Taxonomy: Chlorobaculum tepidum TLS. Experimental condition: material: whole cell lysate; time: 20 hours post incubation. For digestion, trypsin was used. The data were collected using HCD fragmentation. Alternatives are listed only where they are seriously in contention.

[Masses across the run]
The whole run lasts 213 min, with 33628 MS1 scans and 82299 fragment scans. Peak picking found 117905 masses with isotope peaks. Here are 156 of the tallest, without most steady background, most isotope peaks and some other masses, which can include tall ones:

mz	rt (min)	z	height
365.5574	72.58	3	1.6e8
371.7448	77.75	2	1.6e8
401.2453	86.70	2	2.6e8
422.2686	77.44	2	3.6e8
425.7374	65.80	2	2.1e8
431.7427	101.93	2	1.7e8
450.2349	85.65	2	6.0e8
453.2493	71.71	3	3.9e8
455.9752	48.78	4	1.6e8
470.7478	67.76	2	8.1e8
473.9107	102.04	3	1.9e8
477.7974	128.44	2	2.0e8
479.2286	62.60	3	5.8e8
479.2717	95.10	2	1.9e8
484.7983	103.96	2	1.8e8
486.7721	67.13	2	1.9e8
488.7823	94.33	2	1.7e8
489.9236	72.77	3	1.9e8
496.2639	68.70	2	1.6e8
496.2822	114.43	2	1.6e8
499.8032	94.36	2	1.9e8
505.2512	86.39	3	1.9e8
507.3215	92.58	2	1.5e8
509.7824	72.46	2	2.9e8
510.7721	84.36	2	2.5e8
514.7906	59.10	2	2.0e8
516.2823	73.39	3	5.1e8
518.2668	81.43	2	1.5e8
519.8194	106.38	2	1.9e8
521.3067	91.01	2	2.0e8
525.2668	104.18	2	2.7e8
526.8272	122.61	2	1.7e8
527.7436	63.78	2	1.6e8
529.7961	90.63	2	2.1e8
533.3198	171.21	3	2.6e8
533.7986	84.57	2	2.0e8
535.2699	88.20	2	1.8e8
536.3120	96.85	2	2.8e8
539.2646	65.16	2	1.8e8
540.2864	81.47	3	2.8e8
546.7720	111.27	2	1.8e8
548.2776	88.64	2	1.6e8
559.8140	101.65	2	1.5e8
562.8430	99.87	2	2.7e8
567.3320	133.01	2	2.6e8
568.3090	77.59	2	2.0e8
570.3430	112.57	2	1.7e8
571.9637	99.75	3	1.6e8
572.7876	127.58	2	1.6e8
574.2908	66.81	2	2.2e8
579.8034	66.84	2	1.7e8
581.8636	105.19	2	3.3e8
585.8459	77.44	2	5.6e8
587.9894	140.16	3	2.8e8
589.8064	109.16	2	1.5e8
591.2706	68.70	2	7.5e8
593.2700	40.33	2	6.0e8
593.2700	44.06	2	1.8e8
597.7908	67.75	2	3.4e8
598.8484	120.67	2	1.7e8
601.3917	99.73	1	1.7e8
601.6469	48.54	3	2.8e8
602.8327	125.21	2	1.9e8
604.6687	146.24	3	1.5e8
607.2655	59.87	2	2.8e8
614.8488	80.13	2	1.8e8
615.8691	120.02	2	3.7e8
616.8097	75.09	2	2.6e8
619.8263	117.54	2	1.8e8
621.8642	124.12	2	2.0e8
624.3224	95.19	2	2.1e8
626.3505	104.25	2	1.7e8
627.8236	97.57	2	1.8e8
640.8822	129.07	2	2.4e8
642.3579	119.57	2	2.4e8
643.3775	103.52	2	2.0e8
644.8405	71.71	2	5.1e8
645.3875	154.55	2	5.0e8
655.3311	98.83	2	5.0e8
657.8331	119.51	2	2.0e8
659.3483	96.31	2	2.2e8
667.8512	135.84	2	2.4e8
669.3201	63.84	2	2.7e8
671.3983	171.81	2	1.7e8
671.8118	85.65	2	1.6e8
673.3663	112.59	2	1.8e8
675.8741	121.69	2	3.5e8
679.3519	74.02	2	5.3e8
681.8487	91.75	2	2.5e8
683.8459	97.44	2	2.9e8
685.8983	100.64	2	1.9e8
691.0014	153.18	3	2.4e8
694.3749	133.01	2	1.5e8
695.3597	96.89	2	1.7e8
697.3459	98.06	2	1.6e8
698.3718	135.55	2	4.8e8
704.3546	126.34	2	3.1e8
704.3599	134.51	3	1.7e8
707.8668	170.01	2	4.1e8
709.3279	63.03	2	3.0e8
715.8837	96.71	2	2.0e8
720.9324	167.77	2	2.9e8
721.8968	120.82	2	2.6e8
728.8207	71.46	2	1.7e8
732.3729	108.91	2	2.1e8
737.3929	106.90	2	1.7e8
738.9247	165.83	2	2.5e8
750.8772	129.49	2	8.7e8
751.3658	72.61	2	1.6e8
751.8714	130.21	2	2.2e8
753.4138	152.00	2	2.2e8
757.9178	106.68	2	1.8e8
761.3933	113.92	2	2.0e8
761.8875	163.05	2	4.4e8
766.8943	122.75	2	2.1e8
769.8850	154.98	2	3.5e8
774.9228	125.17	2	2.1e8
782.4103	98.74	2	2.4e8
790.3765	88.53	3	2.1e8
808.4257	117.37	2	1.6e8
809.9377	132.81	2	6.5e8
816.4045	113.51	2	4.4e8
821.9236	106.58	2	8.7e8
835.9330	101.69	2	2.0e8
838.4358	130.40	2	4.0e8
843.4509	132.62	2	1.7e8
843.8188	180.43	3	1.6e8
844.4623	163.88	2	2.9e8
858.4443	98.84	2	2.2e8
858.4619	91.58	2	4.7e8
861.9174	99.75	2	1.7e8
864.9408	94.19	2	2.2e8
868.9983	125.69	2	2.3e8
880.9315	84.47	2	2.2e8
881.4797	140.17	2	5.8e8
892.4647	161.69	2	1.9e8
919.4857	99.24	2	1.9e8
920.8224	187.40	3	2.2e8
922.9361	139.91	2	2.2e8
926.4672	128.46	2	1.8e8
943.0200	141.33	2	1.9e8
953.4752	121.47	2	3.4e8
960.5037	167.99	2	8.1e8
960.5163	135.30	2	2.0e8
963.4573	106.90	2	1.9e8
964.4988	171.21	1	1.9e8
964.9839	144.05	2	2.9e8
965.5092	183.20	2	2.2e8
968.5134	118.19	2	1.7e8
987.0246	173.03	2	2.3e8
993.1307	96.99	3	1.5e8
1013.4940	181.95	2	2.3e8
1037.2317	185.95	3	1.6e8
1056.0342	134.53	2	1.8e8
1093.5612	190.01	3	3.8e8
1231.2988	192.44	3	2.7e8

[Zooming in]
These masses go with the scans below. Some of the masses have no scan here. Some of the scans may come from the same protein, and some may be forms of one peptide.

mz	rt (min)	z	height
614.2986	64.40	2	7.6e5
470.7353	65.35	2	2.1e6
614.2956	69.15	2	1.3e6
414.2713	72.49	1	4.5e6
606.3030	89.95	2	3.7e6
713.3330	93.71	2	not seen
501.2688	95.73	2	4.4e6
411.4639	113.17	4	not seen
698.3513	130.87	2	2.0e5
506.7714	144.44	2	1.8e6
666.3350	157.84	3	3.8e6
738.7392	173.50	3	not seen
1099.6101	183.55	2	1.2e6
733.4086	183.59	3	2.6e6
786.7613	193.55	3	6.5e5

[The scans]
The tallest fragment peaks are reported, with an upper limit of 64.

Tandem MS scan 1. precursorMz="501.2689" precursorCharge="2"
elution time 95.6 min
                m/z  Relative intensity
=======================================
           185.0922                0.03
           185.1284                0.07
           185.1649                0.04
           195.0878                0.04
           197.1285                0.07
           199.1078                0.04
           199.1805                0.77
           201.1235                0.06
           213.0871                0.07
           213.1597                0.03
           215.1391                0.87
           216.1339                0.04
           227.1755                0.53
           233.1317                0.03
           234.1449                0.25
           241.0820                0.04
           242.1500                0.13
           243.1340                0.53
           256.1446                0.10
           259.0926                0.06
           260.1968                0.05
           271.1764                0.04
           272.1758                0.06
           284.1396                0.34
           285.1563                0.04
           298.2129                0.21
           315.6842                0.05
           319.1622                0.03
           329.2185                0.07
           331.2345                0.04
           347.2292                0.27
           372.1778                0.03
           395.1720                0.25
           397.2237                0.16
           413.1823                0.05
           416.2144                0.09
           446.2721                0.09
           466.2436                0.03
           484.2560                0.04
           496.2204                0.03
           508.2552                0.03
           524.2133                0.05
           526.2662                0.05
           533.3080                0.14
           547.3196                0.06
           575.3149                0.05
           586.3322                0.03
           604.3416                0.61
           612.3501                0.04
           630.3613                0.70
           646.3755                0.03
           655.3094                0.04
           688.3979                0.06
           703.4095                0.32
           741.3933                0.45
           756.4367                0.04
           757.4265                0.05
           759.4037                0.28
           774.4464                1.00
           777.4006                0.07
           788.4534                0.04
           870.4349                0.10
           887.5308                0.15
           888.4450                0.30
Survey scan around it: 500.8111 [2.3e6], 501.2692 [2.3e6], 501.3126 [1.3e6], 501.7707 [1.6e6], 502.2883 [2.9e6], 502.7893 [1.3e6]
Peptide call: LEEPWLSK
Match confidence: secure
Alternative assignments: none
Annotated peaks: 234.1449 (y2), 347.2292 (y3), 533.3080 (y4), 630.3613 (y5), 315.6842 (y5^2+), 759.4037 (y6), 888.4450 (y7), 243.1340 (b2), 372.1778 (b3), 655.3094 (b5), 216.1339 (y2-H2O), 329.2185 (y3-H2O), 612.3501 (y5-H2O), 741.3933 (y6-H2O), 870.4349 (y7-H2O), 215.1391 (a2), 395.1720 (int. EPW-H2O), 397.2237 (int. PWL), 413.1823 (int. EPW), 484.2560 (int. PWLS), 526.2662 (int. EPWL)
Looks chimeric with: ILAVGTSALR, 2+, precursor 500.81. Ions: 227.1755 (b2), 298.2129 (b3), 446.2721 (y4), 547.3196 (y5), 604.3416 (y6), 703.4095 (y7), 774.4464 (y8), 887.5308 (y9)

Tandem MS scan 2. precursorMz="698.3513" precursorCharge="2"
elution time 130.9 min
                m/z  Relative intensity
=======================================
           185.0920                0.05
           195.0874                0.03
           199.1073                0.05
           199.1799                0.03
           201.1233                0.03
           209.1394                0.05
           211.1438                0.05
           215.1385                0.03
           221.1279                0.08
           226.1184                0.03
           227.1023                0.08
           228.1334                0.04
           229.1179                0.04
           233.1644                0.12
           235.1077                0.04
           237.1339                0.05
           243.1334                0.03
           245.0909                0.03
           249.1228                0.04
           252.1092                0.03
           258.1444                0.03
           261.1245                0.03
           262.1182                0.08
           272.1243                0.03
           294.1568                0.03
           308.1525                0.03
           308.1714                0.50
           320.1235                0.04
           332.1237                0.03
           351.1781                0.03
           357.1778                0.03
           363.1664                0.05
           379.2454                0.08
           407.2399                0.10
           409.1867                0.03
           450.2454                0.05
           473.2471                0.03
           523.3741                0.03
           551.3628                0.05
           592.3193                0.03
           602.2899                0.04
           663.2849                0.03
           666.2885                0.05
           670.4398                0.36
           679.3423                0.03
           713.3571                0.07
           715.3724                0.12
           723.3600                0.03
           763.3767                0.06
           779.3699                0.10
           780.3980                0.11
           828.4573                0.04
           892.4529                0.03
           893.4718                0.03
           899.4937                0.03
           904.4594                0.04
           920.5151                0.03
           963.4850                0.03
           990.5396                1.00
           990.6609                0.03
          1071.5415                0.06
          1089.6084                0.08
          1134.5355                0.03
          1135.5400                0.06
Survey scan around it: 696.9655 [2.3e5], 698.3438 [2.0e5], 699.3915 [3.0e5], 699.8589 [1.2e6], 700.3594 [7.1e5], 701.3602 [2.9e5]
Peptide call: LFGDAIIESM[+15.9949]QR
Match confidence: probable
Alternative assignments: none
Annotated peaks: 666.2885 (y5), 779.3699 (y6), 892.4529 (y7), 963.4850 (y8), 1135.5400 (y10), 602.2899 (y5-CH4SO), 715.3724 (y6-CH4SO), 828.4573 (y7-CH4SO), 899.4937 (y8-CH4SO), 473.2471 (y8-H2O^2+), 1071.5415 (y10-CH4SO), 233.1644 (a2)
Looks chimeric with: HNVVPMVEEM[+15.9949]ADMAFQAR, 3+, precursor 697.65. Ions: 252.1092 (b2), 351.1781 (b3), 450.2454 (b4), 592.3193 (y5), 723.3600 (y6)

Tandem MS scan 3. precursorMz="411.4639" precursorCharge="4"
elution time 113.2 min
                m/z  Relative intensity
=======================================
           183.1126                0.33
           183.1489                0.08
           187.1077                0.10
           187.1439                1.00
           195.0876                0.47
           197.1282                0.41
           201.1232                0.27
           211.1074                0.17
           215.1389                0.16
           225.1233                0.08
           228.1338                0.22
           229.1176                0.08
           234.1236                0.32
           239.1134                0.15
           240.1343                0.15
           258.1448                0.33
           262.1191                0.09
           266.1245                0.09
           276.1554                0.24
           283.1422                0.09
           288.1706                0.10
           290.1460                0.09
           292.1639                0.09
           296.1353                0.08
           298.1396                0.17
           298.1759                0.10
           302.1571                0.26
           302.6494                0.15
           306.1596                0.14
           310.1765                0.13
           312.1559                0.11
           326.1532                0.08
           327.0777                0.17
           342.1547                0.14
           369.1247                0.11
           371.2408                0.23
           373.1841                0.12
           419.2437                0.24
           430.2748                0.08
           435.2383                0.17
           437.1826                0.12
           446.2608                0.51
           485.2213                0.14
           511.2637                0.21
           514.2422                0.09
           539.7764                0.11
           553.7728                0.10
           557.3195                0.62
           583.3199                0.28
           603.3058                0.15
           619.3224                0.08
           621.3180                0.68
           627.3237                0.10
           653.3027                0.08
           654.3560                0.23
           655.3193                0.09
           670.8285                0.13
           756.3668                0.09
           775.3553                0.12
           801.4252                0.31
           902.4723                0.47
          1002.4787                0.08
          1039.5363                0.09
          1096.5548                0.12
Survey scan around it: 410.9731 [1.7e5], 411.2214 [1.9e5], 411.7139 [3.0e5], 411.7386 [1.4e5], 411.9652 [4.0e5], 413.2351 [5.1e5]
Peptide call: ATLNFGHTFAHGLEK
Match confidence: secure
Alternative assignments: none
Annotated peaks: 276.1554 (y2), 446.2608 (y4), 583.3199 (y5), 292.1639 (y5^2+), 654.3560 (y6), 801.4252 (y7), 902.4723 (y8), 1039.5363 (y9), 1096.5548 (y10), 258.1448 (y2-H2O), 511.2637 (y9-H2O^2+), 539.7764 (y10-H2O^2+), 670.8285 (y12-NH3^2+), 266.1245 (int. AHG), 296.1353 (int. GHT), 342.1547 (int. FGH)

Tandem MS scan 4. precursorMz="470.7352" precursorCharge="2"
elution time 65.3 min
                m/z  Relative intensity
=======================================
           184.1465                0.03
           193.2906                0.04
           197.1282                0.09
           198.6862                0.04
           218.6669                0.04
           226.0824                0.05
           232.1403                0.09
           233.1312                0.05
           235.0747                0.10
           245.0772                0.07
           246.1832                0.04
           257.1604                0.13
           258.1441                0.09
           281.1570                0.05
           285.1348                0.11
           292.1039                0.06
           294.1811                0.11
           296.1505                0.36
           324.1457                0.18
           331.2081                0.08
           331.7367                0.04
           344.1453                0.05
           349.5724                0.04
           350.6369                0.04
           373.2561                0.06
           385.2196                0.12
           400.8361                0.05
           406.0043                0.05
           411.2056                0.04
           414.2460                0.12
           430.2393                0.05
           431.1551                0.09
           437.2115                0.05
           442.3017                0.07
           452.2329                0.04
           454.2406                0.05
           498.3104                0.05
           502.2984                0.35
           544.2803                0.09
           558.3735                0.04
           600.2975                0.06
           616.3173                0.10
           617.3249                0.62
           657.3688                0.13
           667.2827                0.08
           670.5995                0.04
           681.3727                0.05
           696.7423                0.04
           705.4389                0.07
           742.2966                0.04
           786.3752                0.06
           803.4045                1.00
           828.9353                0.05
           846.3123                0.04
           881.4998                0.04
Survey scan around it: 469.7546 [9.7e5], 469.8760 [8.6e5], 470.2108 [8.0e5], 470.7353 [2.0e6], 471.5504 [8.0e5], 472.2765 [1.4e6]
Peptide call: HWDEVVR
Match confidence: secure
Alternative assignments: none
Annotated peaks: 373.2561 (y3), 502.2984 (y4), 617.3249 (y5), 803.4045 (y6), 324.1457 (b2), 667.2827 (b5), 257.1604 (y2-NH3), 600.2975 (y5-NH3), 786.3752 (y6-NH3), 296.1505 (a2), 245.0772 (int. DE), 344.1453 (int. DEV), 431.1551 (int. WDE)

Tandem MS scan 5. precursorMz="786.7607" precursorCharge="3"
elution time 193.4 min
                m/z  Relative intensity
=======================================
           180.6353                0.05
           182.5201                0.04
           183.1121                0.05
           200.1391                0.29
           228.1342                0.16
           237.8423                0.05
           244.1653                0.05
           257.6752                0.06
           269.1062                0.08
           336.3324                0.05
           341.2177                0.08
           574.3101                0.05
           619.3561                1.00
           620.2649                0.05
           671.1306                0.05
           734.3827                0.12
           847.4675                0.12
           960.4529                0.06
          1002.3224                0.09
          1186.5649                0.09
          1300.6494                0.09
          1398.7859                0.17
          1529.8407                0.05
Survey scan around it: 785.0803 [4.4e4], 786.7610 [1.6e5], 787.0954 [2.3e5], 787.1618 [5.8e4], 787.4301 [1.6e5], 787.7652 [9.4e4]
Peptide call: NLIGFFHMPELVLIDPAYLR
Match confidence: probable
Alternative assignments: none
Annotated peaks: 619.3561 (y5), 734.3827 (y6), 847.4675 (y7), 1398.7859 (y12), 1529.8407 (y13), 228.1342 (b2), 341.2177 (b3), 1186.5649 (b10), 200.1391 (a2), 269.1062 (int. HM)

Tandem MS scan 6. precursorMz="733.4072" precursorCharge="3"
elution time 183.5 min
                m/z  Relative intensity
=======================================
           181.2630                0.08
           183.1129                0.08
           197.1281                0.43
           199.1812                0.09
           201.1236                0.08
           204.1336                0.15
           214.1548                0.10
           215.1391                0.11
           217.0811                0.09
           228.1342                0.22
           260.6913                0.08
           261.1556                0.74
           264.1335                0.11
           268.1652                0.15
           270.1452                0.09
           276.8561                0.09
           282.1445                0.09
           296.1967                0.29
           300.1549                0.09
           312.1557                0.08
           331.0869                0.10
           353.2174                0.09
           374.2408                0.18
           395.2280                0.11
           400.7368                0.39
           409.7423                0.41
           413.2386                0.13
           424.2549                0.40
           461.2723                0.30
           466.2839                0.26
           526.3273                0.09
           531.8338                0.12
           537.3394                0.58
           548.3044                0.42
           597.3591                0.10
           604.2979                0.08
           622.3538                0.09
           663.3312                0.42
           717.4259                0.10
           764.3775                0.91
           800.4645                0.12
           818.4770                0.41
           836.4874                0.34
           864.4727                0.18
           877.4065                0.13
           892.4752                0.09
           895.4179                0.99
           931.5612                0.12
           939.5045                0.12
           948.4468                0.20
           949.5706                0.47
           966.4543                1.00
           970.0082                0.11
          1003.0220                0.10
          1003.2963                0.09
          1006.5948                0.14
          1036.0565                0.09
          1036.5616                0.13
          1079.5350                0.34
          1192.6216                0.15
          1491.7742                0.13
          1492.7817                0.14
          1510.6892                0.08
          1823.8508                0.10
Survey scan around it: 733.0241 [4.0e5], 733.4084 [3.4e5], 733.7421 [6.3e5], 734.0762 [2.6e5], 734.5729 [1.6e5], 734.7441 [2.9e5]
Peptide call: GIPVVQLPTTLLAMTDSSIGGK
Match confidence: secure
Alternative assignments: none
Annotated peaks: 204.1336 (y2), 261.1556 (y3), 374.2408 (y4), 461.2723 (y5), 548.3044 (y6), 663.3312 (y7), 764.3775 (y8), 895.4179 (y9), 966.4543 (y10), 1079.5350 (y11), 1192.6216 (y12), 1491.7742 (y15), 268.1652 (b3), 1006.5948 (b10), 877.4065 (y9-H2O), 948.4468 (y10-H2O), 183.1129 (int. SI-H2O), 197.1281 (int. PV), 201.1236 (int. SI), 215.1391 (int. TL), 217.0811 (int. TD), 228.1342 (int. VQ), 282.1445 (int. PTT-H2O), 296.1967 (int. PVV), 300.1549 (int. PTT), 413.2386 (int. LPTT), 424.2549 (int. PVVQ), 537.3394 (int. PVVQL), 597.3591 (int. PTTLLA), 1492.7817 (y15 isotope)

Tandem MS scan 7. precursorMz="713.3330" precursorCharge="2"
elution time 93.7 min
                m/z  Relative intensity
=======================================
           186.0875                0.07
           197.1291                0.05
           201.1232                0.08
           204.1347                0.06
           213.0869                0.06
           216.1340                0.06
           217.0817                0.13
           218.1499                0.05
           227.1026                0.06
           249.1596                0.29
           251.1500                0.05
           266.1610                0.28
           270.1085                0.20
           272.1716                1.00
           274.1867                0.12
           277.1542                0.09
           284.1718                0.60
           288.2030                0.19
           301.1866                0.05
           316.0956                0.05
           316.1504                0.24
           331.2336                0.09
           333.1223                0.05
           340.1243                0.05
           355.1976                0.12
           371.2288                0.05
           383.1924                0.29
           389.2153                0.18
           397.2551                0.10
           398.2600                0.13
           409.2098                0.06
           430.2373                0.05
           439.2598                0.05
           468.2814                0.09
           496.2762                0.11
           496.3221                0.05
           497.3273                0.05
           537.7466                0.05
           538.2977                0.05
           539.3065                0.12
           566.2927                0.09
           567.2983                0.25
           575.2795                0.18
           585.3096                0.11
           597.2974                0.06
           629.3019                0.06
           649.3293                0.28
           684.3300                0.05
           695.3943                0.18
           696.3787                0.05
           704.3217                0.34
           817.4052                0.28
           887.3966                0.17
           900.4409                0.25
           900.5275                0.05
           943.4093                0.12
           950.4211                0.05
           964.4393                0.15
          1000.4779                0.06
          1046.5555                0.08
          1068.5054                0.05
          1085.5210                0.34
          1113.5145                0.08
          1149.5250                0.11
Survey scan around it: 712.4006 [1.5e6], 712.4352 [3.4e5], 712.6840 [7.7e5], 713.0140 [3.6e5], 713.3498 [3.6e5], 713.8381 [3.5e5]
Peptide call: LYGQM[+15.9949]IEADVDR
Match confidence: probable
Alternative assignments: none
Annotated peaks: 389.2153 (y3), 575.2795 (y5), 704.3217 (y6), 817.4052 (y7), 409.2098 (y7^2+), 964.4393 (y8), 1149.5250 (y10), 277.1542 (b2), 900.4409 (y8-CH4SO), 537.7466 (y9-H2O^2+), 1085.5210 (y10-CH4SO), 249.1596 (a2)

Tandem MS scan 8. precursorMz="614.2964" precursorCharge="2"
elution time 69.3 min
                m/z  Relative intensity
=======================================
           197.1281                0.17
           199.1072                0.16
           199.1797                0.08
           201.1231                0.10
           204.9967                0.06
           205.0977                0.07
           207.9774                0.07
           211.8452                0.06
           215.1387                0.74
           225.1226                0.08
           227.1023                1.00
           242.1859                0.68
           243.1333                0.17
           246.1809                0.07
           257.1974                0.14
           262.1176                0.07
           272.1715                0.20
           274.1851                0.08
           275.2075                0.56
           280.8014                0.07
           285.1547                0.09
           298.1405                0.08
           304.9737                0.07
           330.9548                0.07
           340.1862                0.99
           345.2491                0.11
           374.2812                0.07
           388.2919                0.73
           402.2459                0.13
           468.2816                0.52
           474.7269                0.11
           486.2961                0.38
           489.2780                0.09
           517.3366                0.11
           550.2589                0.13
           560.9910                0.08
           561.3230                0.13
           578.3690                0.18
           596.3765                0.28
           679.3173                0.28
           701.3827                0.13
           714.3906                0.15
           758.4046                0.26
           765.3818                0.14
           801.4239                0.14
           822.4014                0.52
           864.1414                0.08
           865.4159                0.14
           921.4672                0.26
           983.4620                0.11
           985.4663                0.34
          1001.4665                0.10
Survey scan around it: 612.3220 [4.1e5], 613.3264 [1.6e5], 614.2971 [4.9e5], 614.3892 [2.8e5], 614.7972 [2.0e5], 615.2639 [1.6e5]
Peptide call: EIYGGM[+15.9949]SEVVK
Match confidence: probable
Alternative assignments: none
Annotated peaks: 246.1809 (y2), 345.2491 (y3), 561.3230 (y5), 765.3818 (y7), 822.4014 (y8), 985.4663 (y9), 243.1333 (b2), 701.3827 (y7-CH4SO), 758.4046 (y8-CH4SO), 921.4672 (y9-CH4SO), 225.1226 (b2-H2O), 215.1387 (a2)

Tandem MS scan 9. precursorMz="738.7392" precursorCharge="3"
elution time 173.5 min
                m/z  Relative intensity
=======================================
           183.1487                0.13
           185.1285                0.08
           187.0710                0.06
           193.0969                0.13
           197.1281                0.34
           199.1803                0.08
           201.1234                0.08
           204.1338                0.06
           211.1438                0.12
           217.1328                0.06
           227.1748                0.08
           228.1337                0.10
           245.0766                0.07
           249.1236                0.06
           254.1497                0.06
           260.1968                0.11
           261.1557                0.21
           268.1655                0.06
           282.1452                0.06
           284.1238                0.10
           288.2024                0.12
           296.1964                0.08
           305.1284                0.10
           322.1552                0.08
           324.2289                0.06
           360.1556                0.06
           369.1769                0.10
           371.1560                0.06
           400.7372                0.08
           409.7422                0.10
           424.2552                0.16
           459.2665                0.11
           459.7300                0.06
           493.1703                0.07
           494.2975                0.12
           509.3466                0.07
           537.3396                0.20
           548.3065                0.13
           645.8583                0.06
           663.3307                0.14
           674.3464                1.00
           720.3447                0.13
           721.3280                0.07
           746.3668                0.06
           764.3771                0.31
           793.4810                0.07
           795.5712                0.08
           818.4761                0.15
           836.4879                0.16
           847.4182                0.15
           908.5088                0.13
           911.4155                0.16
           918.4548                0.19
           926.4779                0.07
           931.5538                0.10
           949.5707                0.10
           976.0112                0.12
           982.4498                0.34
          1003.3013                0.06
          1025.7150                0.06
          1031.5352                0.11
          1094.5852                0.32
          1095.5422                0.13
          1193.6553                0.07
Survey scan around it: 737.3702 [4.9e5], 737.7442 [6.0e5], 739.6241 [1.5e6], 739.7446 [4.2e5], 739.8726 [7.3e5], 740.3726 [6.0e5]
Relative to scan 6, this peptide measures about 16.00 Da heavier. Recurring here: scan 6's b3, y2, y3, y6, y7 and y8. Moved by the same mass: scan 6's y9 to 911.4155, y10 to 982.4498, y11 to 1095.5422.
Peptide call: GIPVVQLPTTLLAM[+15.9949]TDSSIGGK
Match confidence: probable
Alternative assignments: none
Annotated peaks: 204.1338 (y2), 261.1557 (y3), 548.3065 (y6), 663.3307 (y7), 764.3771 (y8), 911.4155 (y9), 982.4498 (y10), 1095.5422 (y11), 268.1655 (b3), 746.3668 (y8-H2O), 847.4182 (y9-CH4SO), 918.4548 (y10-CH4SO), 1031.5352 (y11-CH4SO)

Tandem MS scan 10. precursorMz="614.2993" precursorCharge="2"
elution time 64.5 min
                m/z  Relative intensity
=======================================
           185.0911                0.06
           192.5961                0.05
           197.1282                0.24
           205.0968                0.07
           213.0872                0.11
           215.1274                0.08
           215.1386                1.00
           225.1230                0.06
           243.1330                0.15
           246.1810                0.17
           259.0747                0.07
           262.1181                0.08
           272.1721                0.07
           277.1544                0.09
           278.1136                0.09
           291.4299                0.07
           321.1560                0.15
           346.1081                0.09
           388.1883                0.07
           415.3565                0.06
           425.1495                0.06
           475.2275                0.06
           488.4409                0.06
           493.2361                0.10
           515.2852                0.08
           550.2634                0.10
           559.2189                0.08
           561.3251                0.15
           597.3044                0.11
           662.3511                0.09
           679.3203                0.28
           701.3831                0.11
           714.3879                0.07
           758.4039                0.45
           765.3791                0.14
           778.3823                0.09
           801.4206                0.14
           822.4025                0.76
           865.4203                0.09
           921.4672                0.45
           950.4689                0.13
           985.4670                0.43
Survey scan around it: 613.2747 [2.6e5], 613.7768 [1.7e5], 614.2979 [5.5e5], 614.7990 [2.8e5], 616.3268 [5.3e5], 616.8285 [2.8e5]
Same precursor as scan 8, but 5 min earlier. Shared peaks include scan 8's b2, y2, y5, y7, y8 and y9.
Peptide call: EIYGGM[+15.9949]SEVVK
Match confidence: secure
Alternative assignments: none
Annotated peaks: 246.1810 (y2), 561.3251 (y5), 765.3791 (y7), 822.4025 (y8), 985.4670 (y9), 493.2361 (y9^2+), 243.1330 (b2), 701.3831 (y7-CH4SO), 758.4039 (y8-CH4SO), 921.4672 (y9-CH4SO), 225.1230 (b2-H2O), 388.1883 (b3-H2O), 215.1386 (a2), 277.1544 (int. IY), 278.1136 (int. YGG), 425.1495 (int. YGGM[+15.9949])

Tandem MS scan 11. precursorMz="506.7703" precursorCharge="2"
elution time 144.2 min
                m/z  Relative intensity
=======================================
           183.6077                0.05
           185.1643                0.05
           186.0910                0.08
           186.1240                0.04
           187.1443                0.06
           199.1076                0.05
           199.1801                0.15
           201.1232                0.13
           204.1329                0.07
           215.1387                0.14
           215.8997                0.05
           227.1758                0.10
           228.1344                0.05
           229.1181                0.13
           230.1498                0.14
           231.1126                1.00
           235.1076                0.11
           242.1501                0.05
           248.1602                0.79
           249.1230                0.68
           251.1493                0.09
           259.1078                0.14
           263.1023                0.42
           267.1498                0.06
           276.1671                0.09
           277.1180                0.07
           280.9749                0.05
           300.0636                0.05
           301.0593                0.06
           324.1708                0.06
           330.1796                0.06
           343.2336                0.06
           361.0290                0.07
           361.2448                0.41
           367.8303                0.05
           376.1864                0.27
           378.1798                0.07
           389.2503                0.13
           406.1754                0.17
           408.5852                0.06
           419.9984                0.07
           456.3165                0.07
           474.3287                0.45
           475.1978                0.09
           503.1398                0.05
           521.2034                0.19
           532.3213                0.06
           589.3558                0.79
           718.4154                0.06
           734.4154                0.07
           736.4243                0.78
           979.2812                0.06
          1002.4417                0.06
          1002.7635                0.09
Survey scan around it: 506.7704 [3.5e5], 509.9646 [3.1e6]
Peptide call: EFFDLLTK
Match confidence: secure
Alternative assignments: none
Annotated peaks: 248.1602 (y2), 361.2448 (y3), 474.3287 (y4), 589.3558 (y5), 736.4243 (y6), 277.1180 (b2), 230.1498 (y2-H2O), 343.2336 (y3-H2O), 456.3165 (y4-H2O), 718.4154 (y6-H2O), 259.1078 (b2-H2O), 406.1754 (b3-H2O), 521.2034 (b4-H2O), 249.1230 (a2), 187.1443 (int. LT-CO), 199.1801 (int. LL-CO), 201.1232 (int. DL-CO), 215.1387 (int. LT), 227.1758 (int. LL), 229.1181 (int. DL), 235.1076 (int. FD-CO), 263.1023 (int. FD), 376.1864 (int. FDL)

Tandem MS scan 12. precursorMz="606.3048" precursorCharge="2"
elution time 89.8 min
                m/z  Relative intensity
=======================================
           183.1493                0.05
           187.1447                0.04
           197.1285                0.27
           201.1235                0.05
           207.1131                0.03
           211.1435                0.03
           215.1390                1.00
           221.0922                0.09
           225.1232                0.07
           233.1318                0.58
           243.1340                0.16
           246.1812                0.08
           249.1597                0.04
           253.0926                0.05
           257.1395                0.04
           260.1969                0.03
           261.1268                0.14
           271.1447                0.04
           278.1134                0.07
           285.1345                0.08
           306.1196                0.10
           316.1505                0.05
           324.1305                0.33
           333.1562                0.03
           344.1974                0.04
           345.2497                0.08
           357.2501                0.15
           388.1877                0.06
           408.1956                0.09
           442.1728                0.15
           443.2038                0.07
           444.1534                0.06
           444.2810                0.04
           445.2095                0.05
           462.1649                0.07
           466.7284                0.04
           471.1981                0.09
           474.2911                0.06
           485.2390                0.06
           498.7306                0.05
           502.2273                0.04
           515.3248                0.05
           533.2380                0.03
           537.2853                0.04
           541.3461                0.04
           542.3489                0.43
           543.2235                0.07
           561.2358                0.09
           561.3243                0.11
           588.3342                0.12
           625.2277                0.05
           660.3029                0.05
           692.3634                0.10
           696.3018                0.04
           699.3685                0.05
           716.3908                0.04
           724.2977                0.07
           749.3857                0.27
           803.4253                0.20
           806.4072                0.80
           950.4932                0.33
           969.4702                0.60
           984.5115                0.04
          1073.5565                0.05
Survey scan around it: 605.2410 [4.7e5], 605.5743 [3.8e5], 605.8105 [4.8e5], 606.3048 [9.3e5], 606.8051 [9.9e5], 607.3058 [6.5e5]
Against scan 8, this peptide measures about 15.98 Da lighter. Shared peaks include that scan's b2, y2, y3 and y5. Moved by the same mass: scan 8's y7 to 749.3857, y8 to 806.4072, y9 to 969.4702.
Peptide call: EIYGGMSEVVK
Match confidence: secure
Alternative assignments: none
Annotated peaks: 246.1812 (y2), 345.2497 (y3), 474.2911 (y4), 561.3243 (y5), 692.3634 (y6), 749.3857 (y7), 806.4072 (y8), 969.4702 (y9), 485.2390 (y9^2+), 243.1340 (b2), 225.1232 (b2-H2O), 388.1877 (b3-H2O), 445.2095 (b4-H2O), 502.2273 (b5-H2O), 215.1390 (a2), 221.0922 (int. YG), 278.1134 (int. YGG), 316.1505 (int. SEV)
Looks chimeric with: M[+15.9949]IFSQGSSPLK, 2+, precursor 605.81. Ions: 260.1969 (y2), 261.1268 (b2), 357.2501 (y3), 408.1956 (b3), 444.2810 (y4), 588.3342 (y6), 716.3908 (y7), 803.4253 (y8), 950.4932 (y9)

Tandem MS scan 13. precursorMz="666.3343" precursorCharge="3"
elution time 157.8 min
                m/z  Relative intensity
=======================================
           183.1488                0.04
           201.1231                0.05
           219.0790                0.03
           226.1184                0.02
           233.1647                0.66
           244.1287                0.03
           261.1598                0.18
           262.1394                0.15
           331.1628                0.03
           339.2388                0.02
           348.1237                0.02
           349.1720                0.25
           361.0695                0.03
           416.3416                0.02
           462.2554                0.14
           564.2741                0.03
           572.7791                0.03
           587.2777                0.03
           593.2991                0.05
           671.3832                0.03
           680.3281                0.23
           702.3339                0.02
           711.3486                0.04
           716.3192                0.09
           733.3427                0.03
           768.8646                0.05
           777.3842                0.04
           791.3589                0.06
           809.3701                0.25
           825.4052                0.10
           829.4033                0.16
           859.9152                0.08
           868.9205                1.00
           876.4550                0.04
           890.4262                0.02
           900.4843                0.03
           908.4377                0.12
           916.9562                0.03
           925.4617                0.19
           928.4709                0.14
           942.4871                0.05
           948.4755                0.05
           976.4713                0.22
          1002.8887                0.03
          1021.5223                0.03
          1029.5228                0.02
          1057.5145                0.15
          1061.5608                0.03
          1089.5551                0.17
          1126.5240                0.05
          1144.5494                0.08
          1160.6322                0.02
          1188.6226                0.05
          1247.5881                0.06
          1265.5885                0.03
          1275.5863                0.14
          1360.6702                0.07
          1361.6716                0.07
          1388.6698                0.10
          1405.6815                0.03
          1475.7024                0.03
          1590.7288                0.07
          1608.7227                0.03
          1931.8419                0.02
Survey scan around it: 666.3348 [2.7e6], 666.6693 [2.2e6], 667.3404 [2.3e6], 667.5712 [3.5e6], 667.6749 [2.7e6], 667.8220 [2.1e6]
Peptide call: FLSLDRDELVESMLSDK
Match confidence: secure
Alternative assignments: none
Annotated peaks: 262.1394 (y2), 349.1720 (y3), 462.2554 (y4), 593.2991 (y5), 680.3281 (y6), 809.3701 (y7), 908.4377 (y8), 1021.5223 (y9), 1265.5885 (y11), 711.3486 (y12^2+), 768.8646 (y13^2+), 825.4052 (y14^2+), 868.9205 (y15^2+), 925.4617 (y16^2+), 261.1598 (b2), 976.4713 (b8), 1089.5551 (b9), 1188.6226 (b10), 244.1287 (y2-H2O), 331.1628 (y3-H2O), 791.3589 (y7-H2O), 890.4262 (y8-H2O), 1247.5881 (y11-H2O), 859.9152 (b15-NH3^2+), 233.1647 (a2), 948.4755 (a8), 1061.5608 (a9), 1160.6322 (a10), 201.1231 (int. LS), 219.0790 (int. SM), 348.1237 (int. ESM)

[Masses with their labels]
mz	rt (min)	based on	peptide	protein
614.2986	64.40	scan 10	EIYGGM[+15.9949]SEVVK	aroB
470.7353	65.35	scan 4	HWDEVVR	aroB
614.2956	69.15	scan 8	EIYGGM[+15.9949]SEVVK	aroB
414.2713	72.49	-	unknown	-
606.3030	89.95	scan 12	EIYGGMSEVVK	aroB
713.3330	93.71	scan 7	LYGQM[+15.9949]IEADVDR	aroB
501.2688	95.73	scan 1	LEEPWLSK	aroB
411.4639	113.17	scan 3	ATLNFGHTFAHGLEK	aroB
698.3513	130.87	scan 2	LFGDAIIESM[+15.9949]QR	aroB
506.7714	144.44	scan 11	EFFDLLTK	aroB
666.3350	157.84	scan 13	FLSLDRDELVESMLSDK	aroB
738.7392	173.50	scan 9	GIPVVQLPTTLLAM[+15.9949]TDSSIGGK	aroB
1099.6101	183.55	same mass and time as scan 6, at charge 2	GIPVVQLPTTLLAMTDSSIGGK	aroB
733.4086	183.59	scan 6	GIPVVQLPTTLLAMTDSSIGGK	aroB
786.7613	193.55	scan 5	NLIGFFHMPELVLIDPAYLR	aroB

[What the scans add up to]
- Scans 1, 2, 3, 4, 5, 6, 7, 8, 9, 10, 11, 12 and 13: 10 peptides of 3-dehydroquinate synthase (aroB, Q8KCK9). These scans cover residues 42-53, 78-89, 115-136, 146-165, 171-181, 189-211, 236-250 and 306-322 of its 368 residues.